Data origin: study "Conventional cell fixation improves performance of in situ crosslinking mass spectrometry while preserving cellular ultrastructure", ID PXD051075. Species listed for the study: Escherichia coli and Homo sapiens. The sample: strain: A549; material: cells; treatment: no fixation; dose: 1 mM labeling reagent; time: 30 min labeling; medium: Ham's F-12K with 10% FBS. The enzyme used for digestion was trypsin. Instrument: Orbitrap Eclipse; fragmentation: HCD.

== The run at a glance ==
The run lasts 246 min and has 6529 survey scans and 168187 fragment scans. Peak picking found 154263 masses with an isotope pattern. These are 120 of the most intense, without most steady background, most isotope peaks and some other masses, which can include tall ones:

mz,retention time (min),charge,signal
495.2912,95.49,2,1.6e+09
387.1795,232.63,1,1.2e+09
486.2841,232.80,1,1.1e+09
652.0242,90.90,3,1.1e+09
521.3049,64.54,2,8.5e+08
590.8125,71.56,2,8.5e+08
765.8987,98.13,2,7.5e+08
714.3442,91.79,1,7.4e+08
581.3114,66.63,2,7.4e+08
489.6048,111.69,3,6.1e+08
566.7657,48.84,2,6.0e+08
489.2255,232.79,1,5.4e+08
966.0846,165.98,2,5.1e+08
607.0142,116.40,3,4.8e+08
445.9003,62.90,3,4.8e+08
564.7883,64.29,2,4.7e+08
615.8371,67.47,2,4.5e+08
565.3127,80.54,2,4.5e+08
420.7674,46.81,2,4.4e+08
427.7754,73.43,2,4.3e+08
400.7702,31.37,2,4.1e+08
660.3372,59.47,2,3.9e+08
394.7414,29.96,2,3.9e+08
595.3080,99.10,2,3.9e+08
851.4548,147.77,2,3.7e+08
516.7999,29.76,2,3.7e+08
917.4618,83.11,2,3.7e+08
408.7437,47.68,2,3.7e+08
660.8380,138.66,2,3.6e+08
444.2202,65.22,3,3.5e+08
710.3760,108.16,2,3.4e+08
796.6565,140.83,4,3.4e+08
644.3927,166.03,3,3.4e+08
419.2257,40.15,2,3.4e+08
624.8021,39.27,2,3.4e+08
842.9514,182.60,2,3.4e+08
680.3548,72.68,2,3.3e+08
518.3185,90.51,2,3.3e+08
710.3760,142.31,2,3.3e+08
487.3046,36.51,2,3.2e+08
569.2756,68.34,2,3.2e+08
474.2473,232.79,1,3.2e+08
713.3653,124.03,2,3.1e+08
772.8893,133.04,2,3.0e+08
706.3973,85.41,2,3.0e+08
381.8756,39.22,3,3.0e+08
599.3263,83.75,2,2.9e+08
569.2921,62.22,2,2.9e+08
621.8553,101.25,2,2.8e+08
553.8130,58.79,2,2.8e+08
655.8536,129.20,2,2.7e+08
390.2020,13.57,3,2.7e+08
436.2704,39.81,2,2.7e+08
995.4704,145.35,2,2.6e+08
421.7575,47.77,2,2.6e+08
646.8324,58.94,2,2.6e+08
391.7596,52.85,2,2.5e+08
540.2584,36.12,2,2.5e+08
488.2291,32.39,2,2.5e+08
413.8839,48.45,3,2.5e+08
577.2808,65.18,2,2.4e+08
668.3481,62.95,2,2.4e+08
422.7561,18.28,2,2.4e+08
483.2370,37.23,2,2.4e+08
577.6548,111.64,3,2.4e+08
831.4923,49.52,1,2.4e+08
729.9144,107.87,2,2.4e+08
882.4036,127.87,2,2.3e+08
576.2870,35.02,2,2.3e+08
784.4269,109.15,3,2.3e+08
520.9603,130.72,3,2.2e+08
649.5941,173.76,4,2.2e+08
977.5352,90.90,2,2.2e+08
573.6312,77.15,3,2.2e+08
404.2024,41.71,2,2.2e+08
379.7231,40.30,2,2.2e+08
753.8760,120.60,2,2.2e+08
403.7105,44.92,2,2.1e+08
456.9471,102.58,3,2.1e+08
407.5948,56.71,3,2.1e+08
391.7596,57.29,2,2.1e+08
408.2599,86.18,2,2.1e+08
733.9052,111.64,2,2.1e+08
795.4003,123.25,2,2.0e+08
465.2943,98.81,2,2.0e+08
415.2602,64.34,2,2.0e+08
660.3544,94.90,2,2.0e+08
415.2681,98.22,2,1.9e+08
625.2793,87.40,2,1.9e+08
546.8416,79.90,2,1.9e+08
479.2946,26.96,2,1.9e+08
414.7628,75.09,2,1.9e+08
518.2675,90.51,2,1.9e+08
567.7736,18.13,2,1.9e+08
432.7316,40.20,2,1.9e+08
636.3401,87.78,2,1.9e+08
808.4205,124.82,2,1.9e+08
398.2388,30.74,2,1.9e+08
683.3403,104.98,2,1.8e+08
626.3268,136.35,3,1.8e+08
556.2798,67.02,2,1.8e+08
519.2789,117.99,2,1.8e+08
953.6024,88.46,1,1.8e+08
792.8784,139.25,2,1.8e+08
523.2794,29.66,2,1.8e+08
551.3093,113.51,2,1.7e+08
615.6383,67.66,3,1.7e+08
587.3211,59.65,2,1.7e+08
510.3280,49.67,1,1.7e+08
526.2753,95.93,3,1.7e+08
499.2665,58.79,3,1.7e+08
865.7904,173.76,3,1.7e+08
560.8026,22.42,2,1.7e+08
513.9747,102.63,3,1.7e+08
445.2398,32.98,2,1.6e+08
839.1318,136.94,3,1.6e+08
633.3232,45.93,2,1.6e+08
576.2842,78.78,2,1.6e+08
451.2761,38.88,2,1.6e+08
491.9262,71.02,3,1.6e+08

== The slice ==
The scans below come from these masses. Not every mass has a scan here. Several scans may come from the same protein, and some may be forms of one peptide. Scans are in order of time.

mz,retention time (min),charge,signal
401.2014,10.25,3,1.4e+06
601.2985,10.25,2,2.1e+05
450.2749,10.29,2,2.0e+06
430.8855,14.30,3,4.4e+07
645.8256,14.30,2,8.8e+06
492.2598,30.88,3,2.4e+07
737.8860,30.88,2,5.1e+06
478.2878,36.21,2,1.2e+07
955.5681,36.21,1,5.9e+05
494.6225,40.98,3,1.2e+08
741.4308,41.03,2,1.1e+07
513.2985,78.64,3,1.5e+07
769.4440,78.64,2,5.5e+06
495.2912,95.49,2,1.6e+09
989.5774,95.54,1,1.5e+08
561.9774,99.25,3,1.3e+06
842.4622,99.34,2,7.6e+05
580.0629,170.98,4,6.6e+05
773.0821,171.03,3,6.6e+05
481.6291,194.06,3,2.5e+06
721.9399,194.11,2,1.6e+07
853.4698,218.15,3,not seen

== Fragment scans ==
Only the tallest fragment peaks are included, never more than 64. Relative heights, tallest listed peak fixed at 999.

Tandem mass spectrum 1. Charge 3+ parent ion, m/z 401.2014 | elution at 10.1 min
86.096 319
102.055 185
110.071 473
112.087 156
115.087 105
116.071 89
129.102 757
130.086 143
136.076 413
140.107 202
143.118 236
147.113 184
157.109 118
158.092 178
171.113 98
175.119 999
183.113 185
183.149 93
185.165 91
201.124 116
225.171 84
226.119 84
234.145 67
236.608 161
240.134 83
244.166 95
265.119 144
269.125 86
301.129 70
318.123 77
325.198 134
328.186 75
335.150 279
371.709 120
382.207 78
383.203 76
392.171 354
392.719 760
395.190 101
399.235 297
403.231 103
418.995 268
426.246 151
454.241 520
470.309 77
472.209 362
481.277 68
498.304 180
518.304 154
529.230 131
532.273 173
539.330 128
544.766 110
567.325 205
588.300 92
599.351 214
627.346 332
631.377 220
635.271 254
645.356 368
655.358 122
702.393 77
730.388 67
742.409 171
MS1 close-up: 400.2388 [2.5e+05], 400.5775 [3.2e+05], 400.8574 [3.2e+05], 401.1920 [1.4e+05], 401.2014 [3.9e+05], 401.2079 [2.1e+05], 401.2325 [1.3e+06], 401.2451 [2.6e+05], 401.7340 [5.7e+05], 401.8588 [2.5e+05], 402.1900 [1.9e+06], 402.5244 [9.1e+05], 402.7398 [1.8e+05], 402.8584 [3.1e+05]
Peak annotations:
86.096	imm(L/I)
102.055	imm(E)
110.071	imm(H)
112.087	imm(R-NH3)
136.076	imm(Y)
157.109	y1-H2O
158.092	y1-NH3
175.119	y1
236.608	y3++
318.123	y2-NH3
325.198	b3
335.150	y2
426.246	a4
454.241	b4
472.209	y3
539.330	a5
567.325	b5
635.271	y4
702.393	a6
730.388	b6
First choice: RPAEIYHC(cam)R
Confidence: confident
Next best: none
Protein: Large ribosomal subunit protein uL22m (MRPL22, Q9NWU5)

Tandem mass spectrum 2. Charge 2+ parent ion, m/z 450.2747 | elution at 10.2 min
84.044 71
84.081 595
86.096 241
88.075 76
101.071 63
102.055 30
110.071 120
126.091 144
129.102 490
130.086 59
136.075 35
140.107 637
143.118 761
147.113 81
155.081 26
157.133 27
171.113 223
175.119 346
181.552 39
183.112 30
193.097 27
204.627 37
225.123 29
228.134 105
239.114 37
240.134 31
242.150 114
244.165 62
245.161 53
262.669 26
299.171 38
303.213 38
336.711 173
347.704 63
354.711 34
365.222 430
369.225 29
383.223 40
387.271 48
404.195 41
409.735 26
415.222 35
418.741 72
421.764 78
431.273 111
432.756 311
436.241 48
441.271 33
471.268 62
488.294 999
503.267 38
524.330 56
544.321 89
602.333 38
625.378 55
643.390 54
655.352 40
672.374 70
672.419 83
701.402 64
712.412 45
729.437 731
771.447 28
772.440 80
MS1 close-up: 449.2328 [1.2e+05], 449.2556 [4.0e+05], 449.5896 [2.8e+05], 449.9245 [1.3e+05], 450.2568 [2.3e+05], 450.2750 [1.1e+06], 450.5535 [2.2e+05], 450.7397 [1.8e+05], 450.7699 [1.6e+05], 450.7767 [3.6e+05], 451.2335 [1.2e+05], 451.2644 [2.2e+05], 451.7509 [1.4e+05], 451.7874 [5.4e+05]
Peak annotations:
84.081	imm(K-NH3)
86.096	imm(L/I)
143.118	a2
171.113	b2
175.119	y1
228.134	b3
242.150	int GK(prop)
299.171	b7++
303.213	y2
336.711	y6++
365.222	y7++
421.764	y8++
431.273	y4
441.271	p-H2O++
471.268	y5-NH3
488.294	y5
672.419	y6
712.412	y7-NH3
729.437	y7
First choice: GLGK(prop)GGAKR
Confidence: fairly confident
Next best: none
Protein: Histone H4 (H4C1, P62805)

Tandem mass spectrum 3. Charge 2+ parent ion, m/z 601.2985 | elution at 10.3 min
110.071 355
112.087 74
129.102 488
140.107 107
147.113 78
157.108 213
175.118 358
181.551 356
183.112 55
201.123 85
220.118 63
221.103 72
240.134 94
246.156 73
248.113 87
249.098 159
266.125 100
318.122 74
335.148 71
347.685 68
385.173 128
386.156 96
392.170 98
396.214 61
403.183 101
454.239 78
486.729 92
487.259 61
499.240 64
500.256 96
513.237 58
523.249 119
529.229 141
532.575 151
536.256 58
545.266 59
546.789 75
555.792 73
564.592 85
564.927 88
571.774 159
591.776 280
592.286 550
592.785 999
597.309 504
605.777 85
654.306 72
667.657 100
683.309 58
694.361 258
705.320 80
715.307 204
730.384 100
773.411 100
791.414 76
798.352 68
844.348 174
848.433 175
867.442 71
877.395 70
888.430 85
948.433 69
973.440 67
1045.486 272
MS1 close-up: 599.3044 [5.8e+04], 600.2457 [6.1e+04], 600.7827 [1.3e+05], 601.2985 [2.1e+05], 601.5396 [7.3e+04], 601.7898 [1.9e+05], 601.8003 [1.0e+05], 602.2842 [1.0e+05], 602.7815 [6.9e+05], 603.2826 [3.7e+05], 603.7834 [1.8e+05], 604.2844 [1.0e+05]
Same neutral mass as scan 1, at another charge and at about the same time. Recurring here: scan 1's b4, b6, y1 and y2.
Peak annotations:
110.071	imm(H)
112.087	imm(R-NH3)
157.108	y1-H2O
175.118	y1
318.122	y2-NH3
335.148	y2
454.239	b4
523.249	y8++
592.286	p-H2O++
592.785	p-NH3++
730.384	b6
867.442	b7
877.395	y6
948.433	y7
1045.486	y8
First choice: RPAEIYHC(cam)R
Confidence: confident
Next best: none
Protein: Large ribosomal subunit protein uL22m (MRPL22, Q9NWU5)

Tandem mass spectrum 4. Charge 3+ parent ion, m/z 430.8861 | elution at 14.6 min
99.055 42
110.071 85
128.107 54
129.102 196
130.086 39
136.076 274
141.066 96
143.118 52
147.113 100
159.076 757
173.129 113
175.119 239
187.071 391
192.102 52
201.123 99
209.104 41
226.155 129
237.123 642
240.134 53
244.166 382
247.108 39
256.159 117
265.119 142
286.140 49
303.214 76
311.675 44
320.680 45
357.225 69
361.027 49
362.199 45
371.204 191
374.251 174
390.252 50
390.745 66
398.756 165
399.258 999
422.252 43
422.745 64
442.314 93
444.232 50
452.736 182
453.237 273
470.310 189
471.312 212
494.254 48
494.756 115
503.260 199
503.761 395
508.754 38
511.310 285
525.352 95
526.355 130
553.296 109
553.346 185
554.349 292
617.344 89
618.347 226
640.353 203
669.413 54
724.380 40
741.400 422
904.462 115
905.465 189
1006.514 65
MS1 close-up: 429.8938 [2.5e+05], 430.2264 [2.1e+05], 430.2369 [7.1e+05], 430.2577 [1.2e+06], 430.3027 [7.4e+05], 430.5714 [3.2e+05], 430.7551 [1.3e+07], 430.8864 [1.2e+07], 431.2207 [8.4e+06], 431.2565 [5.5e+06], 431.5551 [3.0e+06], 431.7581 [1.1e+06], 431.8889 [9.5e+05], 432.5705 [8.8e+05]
Peak annotations:
110.071	imm(H)
136.076	imm(Y)
159.076	a2
175.119	y1
187.071	b2
256.159	y4++
286.140	b3
303.214	y2
311.675	y5-H2O++
320.680	y5++
357.225	y3-NH3
362.199	y6-H2O++
371.204	y6++
374.251	y3
452.736	y7++
494.254	y8-H2O++
503.260	y8++
511.310	y4
640.353	y5
724.380	y6-NH3
741.400	y6
904.462	y7
First choice: DAVTYTEHAKR
Confidence: confident
Next best: none
Protein: Histone H4 (H4C1, P62805)

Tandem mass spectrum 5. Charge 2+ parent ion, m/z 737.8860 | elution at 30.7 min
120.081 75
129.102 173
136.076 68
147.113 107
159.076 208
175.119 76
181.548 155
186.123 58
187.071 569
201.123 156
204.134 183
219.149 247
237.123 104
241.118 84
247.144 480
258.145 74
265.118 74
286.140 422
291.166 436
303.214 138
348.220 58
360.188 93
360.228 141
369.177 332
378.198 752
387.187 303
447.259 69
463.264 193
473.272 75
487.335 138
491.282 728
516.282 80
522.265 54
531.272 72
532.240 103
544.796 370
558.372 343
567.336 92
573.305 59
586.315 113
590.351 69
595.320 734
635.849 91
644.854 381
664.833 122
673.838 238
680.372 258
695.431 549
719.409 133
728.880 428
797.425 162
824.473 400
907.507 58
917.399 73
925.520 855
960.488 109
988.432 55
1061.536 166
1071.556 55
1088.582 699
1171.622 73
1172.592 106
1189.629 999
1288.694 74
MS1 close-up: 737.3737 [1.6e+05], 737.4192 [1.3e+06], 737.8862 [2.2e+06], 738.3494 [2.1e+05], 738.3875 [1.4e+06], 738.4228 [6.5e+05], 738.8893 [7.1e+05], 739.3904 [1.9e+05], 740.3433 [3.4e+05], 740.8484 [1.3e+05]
Relative to scan 4, the neutral mass is about 184.12 Da heavier. Shared peaks include scan 4's b2 and b3. Moved by the same mass: that scan's y2 to 487.335 (y3 here), y3 to 558.372 (y4 here), y4 to 695.431 (y5 here), y5 to 824.473 (y6 here), y6 to 925.520 (y7 here).
Peak annotations:
129.102	y1-H2O
136.076	imm(Y)
147.113	y1
159.076	a2
187.071	b2
201.123	int VT
237.123	int TY-CO
258.145	a3
265.118	int TY
286.140	b3
303.214	y2
369.177	b4-H2O
387.187	b4
463.264	y7++
487.335	y3
522.265	int EHAK(prop)
532.240	b5-H2O
544.796	y8++
558.372	y4
586.315	y9-H2O++
595.320	y9++
635.849	y10-H2O++
644.854	y10++
664.833	b11++
680.372	y11++
695.431	y5
728.880	p-H2O++
824.473	y6
907.507	y7-H2O
917.399	b8
925.520	y7
988.432	b9
1071.556	y8-NH3
1088.582	y8
1171.622	y9-H2O
1189.629	y9
1288.694	y10
First choice: DAVTYTEHAK(prop)RK
Confidence: fairly confident
Next best: none
Protein: Histone H4 (H4C1, P62805)

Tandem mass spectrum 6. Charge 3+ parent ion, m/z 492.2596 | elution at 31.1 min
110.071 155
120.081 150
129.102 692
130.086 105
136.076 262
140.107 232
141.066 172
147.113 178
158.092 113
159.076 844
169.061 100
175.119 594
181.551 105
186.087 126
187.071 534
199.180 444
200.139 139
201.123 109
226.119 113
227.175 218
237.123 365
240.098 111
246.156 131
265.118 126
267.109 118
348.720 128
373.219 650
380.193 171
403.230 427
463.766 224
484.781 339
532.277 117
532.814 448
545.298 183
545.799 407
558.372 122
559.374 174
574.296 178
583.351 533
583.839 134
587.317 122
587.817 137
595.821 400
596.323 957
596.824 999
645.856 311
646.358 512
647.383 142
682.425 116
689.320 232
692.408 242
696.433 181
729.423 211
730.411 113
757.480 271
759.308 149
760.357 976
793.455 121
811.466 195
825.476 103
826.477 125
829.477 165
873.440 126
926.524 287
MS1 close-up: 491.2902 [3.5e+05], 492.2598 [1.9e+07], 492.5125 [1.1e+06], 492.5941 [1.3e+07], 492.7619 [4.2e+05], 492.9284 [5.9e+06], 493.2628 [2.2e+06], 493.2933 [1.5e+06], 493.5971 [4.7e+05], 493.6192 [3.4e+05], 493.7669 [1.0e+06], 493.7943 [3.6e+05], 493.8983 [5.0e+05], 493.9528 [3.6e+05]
Peak annotations:
110.071	imm(H)
129.102	y1-H2O
130.086	y1-NH3
136.076	imm(Y)
147.113	y1
159.076	a2
169.061	b2-H2O
187.071	b2
558.372	y4
First choice: DAVTYTEHAK(prop)RK
Confidence: doubtful
Next best: none
Protein: Histone H4 (H4C1, P62805), if the peptide is right

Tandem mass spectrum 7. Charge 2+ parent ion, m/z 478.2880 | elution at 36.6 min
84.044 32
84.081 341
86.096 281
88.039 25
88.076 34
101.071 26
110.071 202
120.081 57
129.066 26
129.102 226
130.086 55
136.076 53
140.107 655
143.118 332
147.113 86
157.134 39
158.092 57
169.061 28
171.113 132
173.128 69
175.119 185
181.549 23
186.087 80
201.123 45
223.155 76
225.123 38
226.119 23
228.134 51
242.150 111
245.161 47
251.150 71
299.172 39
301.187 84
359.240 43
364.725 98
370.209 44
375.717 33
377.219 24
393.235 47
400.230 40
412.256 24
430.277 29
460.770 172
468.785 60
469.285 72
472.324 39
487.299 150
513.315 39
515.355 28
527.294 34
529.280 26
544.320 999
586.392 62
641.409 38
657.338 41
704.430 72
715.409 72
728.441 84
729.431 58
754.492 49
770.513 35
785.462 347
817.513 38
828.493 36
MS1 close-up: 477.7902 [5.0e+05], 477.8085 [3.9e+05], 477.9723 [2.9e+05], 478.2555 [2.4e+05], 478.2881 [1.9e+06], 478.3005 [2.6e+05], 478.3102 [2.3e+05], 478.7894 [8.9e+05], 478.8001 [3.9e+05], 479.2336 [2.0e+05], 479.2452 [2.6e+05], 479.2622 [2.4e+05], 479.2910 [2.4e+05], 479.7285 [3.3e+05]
Compared with scan 2, this peptide measures about 56.03 Da heavier. The peaks in common include scan 2's b2, b3, b7++ and y1. Shifted by that mass, divided by the ion's charge: scan 2's y2 to 359.240, y4 to 487.299, y5 to 544.320, y6 to 728.441, y6++ to 364.725.
Peak annotations:
86.096	imm(L/I)
101.071	int GA-CO
129.066	int GA
143.118	a2
158.092	y1-NH3
171.113	b2
175.119	y1
186.087	int GGA
228.134	b3
242.150	int GK(prop)
299.172	b7++
359.240	y2
364.725	y6++
370.209	int K(prop)GGA
393.235	y7++
412.256	b4
430.277	y3
469.285	y4-H2O
487.299	y4
527.294	y5-NH3
544.320	y5
728.441	y6
785.462	y7
First choice: GLGK(prop)GGAK(prop)R
Confidence: fairly confident
Next best: none
Protein: Histone H4 (H4C1, P62805)

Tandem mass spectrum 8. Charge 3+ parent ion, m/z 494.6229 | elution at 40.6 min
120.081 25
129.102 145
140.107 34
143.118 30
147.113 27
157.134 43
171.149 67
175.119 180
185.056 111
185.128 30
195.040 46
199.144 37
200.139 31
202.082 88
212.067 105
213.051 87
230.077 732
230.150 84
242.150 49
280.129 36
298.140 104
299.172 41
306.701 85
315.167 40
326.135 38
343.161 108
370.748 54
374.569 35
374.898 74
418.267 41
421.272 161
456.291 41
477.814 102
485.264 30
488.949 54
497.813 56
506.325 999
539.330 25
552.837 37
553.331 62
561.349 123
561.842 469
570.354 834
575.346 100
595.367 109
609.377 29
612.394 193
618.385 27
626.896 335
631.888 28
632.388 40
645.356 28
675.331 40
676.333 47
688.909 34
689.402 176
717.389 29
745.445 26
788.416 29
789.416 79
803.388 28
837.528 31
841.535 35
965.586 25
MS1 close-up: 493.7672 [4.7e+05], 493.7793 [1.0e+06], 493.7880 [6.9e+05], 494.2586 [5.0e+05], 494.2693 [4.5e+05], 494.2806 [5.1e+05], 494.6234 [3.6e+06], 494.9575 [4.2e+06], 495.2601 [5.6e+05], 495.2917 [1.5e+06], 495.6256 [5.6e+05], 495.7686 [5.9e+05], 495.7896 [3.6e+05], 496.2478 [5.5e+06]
Peak annotations:
157.134	int AI-CO
175.119	y1
185.128	int AI
202.082	a2
212.067	b2-H2O
213.051	b2-NH3
230.077	b2
230.150	int TK
242.150	int IQ
299.172	int IQG
306.701	y5++
315.167	a3
326.135	b3-NH3
343.161	b3
370.748	y6++
418.267	y11+++
421.272	y7++
477.814	y8++
488.949	p-NH3+++
497.813	y9-NH3++
506.325	y9++
561.349	y10-H2O++
561.842	y10-NH3++
570.354	y10++
595.367	y5-NH3
612.394	y5
618.385	y11-NH3++
626.896	y11++
841.535	y7
First choice: DNIQGITKPAIRR
Confidence: confident
Next best: none
Protein: Histone H4 (H4C1, P62805)

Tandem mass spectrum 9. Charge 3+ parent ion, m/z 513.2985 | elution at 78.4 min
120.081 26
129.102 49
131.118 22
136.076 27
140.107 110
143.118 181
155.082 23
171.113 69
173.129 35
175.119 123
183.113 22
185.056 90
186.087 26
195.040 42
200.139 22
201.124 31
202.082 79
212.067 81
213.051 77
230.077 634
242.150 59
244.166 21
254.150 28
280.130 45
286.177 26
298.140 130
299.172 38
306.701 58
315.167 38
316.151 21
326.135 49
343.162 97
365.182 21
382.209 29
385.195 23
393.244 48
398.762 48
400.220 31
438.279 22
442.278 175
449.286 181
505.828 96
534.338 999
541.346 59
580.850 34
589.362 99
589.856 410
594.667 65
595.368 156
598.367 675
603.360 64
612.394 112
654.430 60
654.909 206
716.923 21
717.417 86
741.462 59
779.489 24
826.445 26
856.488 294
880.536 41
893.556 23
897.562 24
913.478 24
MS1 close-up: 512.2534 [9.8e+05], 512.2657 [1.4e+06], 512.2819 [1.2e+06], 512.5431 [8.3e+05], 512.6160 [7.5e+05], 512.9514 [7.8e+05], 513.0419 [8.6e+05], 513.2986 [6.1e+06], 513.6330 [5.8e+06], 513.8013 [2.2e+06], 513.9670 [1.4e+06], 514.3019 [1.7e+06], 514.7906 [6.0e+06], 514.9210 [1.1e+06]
Relative to scan 8, this peptide measures about 56.03 Da heavier. The peaks in common include that scan's b2, b3, y1, y5 and y5++. Shifted by that mass, divided by the ion's charge: scan 8's y6++ to 398.762, y7 to 897.562, y7++ to 449.286, y8++ to 505.828, y9++ to 534.338.
Peak annotations:
143.118	int GI-CO
171.113	int GI
175.119	y1
186.087	int QG
202.082	a2
212.067	b2-H2O
213.051	b2-NH3
230.077	b2
242.150	int IQ
286.177	int TK(prop)
299.172	int IQG
306.701	y5++
315.167	a3
326.135	b3-NH3
343.162	b3
398.762	y6++
400.220	int QGIT
449.286	y7++
505.828	y8++
534.338	y9++
589.362	y10-H2O++
589.856	y10-NH3++
595.368	y5-NH3
598.367	y10++
612.394	y5
654.909	y11++
779.489	y6-NH3
880.536	y7-NH3
897.562	y7
First choice: DNIQGITK(prop)PAIRR
Confidence: fairly confident
Next best: none
Protein: Histone H4 (H4C1, P62805)

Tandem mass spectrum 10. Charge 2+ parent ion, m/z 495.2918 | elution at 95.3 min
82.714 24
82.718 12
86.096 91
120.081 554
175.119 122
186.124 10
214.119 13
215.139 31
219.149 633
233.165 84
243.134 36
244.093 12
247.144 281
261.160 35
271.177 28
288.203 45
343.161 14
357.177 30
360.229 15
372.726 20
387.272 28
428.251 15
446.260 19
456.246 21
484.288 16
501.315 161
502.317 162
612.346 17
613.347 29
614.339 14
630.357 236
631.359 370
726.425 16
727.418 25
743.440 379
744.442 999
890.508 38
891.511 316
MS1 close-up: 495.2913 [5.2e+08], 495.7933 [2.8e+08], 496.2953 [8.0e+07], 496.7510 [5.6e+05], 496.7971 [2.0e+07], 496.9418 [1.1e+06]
Peak annotations:
86.096	imm(L/I)
120.081	imm(F)
175.119	y1
186.124	int NV-CO
214.119	int NV
215.139	int LE-CO
219.149	a2
233.165	int FL-CO
243.134	int LE
244.093	int EN
247.144	b2
261.160	int FL
271.177	y2-NH3
288.203	y2
343.161	int ENV
357.177	int LEN
360.229	b3
387.272	y3
456.246	int LENV
484.288	y4-NH3
501.315	y4
612.346	y5-H2O
630.357	y5
743.440	y6
890.508	y7
First choice: VFLENVIR
Confidence: confident
Next best: none
Protein: Histone H4 (H4C1, P62805)

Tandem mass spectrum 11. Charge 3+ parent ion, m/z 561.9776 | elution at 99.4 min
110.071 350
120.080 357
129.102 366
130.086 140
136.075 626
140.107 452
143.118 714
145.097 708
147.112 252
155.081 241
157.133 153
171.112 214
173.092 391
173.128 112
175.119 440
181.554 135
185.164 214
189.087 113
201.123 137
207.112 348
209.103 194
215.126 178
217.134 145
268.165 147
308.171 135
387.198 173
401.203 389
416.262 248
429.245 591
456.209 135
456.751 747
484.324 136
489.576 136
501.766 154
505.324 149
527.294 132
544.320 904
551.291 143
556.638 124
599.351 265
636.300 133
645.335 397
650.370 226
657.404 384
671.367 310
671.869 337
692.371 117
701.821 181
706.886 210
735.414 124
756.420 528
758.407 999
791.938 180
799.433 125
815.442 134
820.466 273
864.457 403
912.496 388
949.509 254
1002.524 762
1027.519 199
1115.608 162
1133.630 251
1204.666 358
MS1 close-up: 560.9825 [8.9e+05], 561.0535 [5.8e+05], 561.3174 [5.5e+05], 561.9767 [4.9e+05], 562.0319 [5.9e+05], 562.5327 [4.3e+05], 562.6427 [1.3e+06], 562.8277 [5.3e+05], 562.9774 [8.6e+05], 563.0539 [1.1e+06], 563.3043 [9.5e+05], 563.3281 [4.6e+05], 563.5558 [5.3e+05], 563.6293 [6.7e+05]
Peak annotations:
110.071	imm(H)
136.075	imm(Y)
143.118	int AV-CO
145.097	a2
155.081	b2-H2O
171.112	int AV
173.092	b2
175.119	y1
209.103	int AH
308.171	int VAH
416.262	y3
527.294	y4-NH3
544.320	y4
551.291	b6
657.404	y5
671.367	y10++
671.869	y10++ isotope
706.886	y11++
735.414	b7
756.420	y12++
791.938	y13++
820.466	y6
864.457	b8
949.509	y7
1027.519	b9
1133.630	y8
1204.666	y9
First choice: TAVAHAK(prop)EYIQQLR
Confidence: fairly confident
Next best: none
Protein: Large ribosomal subunit protein uL22m (MRPL22, Q9NWU5)

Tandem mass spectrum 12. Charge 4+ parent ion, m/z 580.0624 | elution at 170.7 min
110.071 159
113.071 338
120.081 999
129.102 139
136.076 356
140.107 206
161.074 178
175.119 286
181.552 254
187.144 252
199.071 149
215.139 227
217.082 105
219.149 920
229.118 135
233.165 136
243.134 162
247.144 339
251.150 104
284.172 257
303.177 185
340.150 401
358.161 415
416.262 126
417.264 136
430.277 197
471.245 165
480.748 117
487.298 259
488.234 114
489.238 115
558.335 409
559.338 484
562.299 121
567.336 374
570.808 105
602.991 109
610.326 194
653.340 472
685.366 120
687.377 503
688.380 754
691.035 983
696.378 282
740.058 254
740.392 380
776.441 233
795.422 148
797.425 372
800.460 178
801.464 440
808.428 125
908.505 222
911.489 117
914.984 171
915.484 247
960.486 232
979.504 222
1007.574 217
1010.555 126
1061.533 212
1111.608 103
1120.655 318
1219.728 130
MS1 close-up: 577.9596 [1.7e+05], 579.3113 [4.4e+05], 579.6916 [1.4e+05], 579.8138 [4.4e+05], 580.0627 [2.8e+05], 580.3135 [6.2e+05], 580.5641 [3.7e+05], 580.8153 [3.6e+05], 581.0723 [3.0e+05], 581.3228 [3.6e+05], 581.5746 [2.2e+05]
Peak annotations:
110.071	imm(H)
120.081	imm(F)
136.076	imm(Y)
175.119	y1
215.139	int LE-CO
219.149	a2
243.134	int LE
247.144	b2
284.172	y4++
430.277	y3
480.748	y7++
567.336	y4
570.808	b10-NH3++
610.326	y15+++
653.340	y16+++
691.035	y17+++
696.378	y5
740.058	y18+++
740.392	y18+++ isotope
797.425	y6
808.428	y13++
914.984	y15++
915.484	y15++ isotope
960.486	y7
979.504	y16++
1061.533	y8
First choice: VFLENVIRDAVTYTEHAK(prop)R
Confidence: fairly confident
Next best: none
Protein: Histone H4 (H4C1, P62805)

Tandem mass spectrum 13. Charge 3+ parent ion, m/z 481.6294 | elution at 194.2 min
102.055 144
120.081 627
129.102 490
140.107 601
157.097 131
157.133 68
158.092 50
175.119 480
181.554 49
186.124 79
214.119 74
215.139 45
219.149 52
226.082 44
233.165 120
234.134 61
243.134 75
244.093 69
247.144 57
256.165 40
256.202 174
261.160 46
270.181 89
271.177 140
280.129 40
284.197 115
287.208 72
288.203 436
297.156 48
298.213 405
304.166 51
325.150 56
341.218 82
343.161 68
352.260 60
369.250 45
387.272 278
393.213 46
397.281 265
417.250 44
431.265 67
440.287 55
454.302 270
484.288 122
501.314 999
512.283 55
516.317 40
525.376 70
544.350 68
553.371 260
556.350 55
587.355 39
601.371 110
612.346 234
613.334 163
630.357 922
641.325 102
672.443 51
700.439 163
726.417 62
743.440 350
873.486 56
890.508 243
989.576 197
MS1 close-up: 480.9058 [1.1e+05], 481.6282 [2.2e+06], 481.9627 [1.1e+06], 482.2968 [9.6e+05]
Compared with scan 10, the neutral mass is about 453.30 Da heavier. The peaks in common include that scan's y1, y2, y3, y4, y5, y6 and y7. Moved by the same mass: that scan's b2 to 700.439 (b6 here).
Peak annotations:
102.055	imm(E)
120.081	imm(F)
129.102	a2
157.097	b2
158.092	y1-NH3
175.119	y1
186.124	int NV-CO
214.119	int NV
215.139	int LE-CO
219.149	int VF-CO
226.082	int EN-H2O
233.165	int FL-CO
243.134	int LE
244.093	int EN
247.144	int VF
256.202	int K(prop)V-CO
261.160	int FL
270.181	b3
271.177	y2-NH3
284.197	int K(prop)V
288.203	y2
298.213	int LK(prop)
325.150	int ENV-H2O
343.161	int ENV
387.272	y3
397.281	int VLK(prop)
431.265	int K(prop)VF
454.302	b4
484.288	y4-NH3
501.314	y4
525.376	a5
544.350	int LK(prop)VF
553.371	b5
587.355	y9++
612.346	y5-H2O
613.334	y5-NH3
630.357	y5
672.443	a6
700.439	b6
726.417	y6-NH3
743.440	y6
873.486	y7-NH3
890.508	y7
989.576	y8
First choice: GVLK(prop)VFLENVIR
Confidence: fairly confident
Next best: none
Protein: Histone H4 (H4C1, P62805)

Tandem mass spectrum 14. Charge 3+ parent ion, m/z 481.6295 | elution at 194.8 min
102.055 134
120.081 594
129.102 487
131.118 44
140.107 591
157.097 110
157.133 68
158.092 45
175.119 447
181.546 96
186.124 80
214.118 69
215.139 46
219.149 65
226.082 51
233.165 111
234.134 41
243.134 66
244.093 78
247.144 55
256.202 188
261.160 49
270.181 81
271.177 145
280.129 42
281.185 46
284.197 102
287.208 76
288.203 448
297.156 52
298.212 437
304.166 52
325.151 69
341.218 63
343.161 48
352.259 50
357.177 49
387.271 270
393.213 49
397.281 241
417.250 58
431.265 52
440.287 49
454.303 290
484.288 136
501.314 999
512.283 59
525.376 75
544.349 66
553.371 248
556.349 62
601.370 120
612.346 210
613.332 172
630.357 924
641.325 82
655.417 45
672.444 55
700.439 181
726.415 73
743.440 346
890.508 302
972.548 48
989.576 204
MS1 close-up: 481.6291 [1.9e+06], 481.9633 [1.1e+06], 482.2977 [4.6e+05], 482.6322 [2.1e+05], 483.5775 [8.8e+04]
The same precursor as scan 13. The peaks in common include that scan's y1, y2, y3, y4, y5, y6, y7 and y8.
Peak annotations:
102.055	imm(E)
120.081	imm(F)
129.102	a2
157.097	b2
158.092	y1-NH3
175.119	y1
186.124	int NV-CO
214.118	int NV
215.139	int LE-CO
219.149	int VF-CO
226.082	int EN-H2O
233.165	int FL-CO
243.134	int LE
244.093	int EN
247.144	int VF
256.202	int K(prop)V-CO
261.160	int FL
270.181	b3
271.177	y2-NH3
284.197	int K(prop)V
288.203	y2
298.212	int LK(prop)
325.151	int ENV-H2O
343.161	int ENV
357.177	int LEN
387.271	y3
397.281	int VLK(prop)
431.265	int K(prop)VF
454.303	b4
484.288	y4-NH3
501.314	y4
525.376	a5
544.349	int LK(prop)VF
553.371	b5
612.346	y5-H2O
613.332	y5-NH3
630.357	y5
672.444	a6
700.439	b6
726.415	y6-NH3
743.440	y6
890.508	y7
972.548	y8-NH3
989.576	y8
First choice: GVLK(prop)VFLENVIR
Confidence: fairly confident
Next best: none
Protein: Histone H4 (H4C1, P62805)

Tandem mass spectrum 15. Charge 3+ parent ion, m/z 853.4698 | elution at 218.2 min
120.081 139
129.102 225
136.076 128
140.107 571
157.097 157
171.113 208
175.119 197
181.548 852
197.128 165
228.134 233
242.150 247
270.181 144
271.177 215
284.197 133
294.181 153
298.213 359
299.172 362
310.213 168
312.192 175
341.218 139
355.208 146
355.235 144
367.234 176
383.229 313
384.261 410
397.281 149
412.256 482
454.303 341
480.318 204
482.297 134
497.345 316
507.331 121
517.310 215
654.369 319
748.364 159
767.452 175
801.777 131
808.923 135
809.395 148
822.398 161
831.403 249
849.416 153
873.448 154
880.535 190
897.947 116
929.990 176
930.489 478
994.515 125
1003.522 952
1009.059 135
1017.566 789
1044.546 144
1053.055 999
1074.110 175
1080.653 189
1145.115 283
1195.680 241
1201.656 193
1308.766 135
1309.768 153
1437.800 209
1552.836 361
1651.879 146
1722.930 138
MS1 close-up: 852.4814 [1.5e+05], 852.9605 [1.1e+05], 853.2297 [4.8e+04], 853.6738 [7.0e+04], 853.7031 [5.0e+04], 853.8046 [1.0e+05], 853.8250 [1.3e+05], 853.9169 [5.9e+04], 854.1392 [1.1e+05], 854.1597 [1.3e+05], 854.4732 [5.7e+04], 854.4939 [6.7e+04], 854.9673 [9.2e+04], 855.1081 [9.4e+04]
Peak annotations:
120.081	imm(F)
129.102	a2
136.076	imm(Y)
157.097	b2
270.181	b3
355.208	y3
397.281	int VLK(prop)
454.303	b4
748.364	y6
808.923	y14++
831.403	y7-H2O
849.416	y7
873.448	y15++
929.990	y16++
994.515	y17-H2O++
1003.522	y17++
1044.546	y18-NH3++
1053.055	y18++
1145.115	y19++
1201.656	y20++
First choice: GVLK(prop)VFLENVIRDAVTYTEHAK
Confidence: tentative
Next best: none
Protein: Histone H4 (H4C1, P62805), if the peptide is right

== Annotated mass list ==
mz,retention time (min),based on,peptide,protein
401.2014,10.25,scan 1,RPAEIYHC(cam)R,MRPL22
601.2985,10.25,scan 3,RPAEIYHC(cam)R,MRPL22
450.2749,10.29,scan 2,GLGK(prop)GGAKR,H4C1
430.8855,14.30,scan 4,DAVTYTEHAKR,H4C1
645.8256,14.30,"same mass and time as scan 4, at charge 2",DAVTYTEHAKR,H4C1
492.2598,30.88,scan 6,DAVTYTEHAK(prop)RK (only a guess),"H4C1, if the peptide is right"
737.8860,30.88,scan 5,DAVTYTEHAK(prop)RK,H4C1
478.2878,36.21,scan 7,GLGK(prop)GGAK(prop)R,H4C1
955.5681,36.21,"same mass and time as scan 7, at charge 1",GLGK(prop)GGAK(prop)R,H4C1
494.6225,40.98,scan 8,DNIQGITKPAIRR,H4C1
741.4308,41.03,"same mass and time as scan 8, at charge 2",DNIQGITKPAIRR,H4C1
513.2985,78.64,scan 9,DNIQGITK(prop)PAIRR,H4C1
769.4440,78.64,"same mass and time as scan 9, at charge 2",DNIQGITK(prop)PAIRR,H4C1
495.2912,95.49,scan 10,VFLENVIR,H4C1
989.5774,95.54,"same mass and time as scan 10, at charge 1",VFLENVIR,H4C1
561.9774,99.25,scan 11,TAVAHAK(prop)EYIQQLR,MRPL22
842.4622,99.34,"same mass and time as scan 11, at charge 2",TAVAHAK(prop)EYIQQLR,MRPL22
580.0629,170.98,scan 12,VFLENVIRDAVTYTEHAK(prop)R,H4C1
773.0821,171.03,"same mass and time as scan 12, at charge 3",VFLENVIRDAVTYTEHAK(prop)R,H4C1
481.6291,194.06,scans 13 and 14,GVLK(prop)VFLENVIR,H4C1
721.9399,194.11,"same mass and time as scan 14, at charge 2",GVLK(prop)VFLENVIR,H4C1
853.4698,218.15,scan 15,GVLK(prop)VFLENVIRDAVTYTEHAK (only a guess),"H4C1, if the peptide is right"

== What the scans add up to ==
- Scans 1, 3 and 11: 2 peptides of Large ribosomal subunit protein uL22m (MRPL22, Q9NWU5). These scans cover residues 63-71 and 185-198 of its 206 residues.
- Scans 2, 4, 5, 7, 8, 9, 10, 12, 13 and 14: 7 peptides of Histone H4 (H4C1, P62805). These scans cover residues 10-18, 25-37 and 57-80 of its 103 residues. Scans 6 and 15 may belong here too.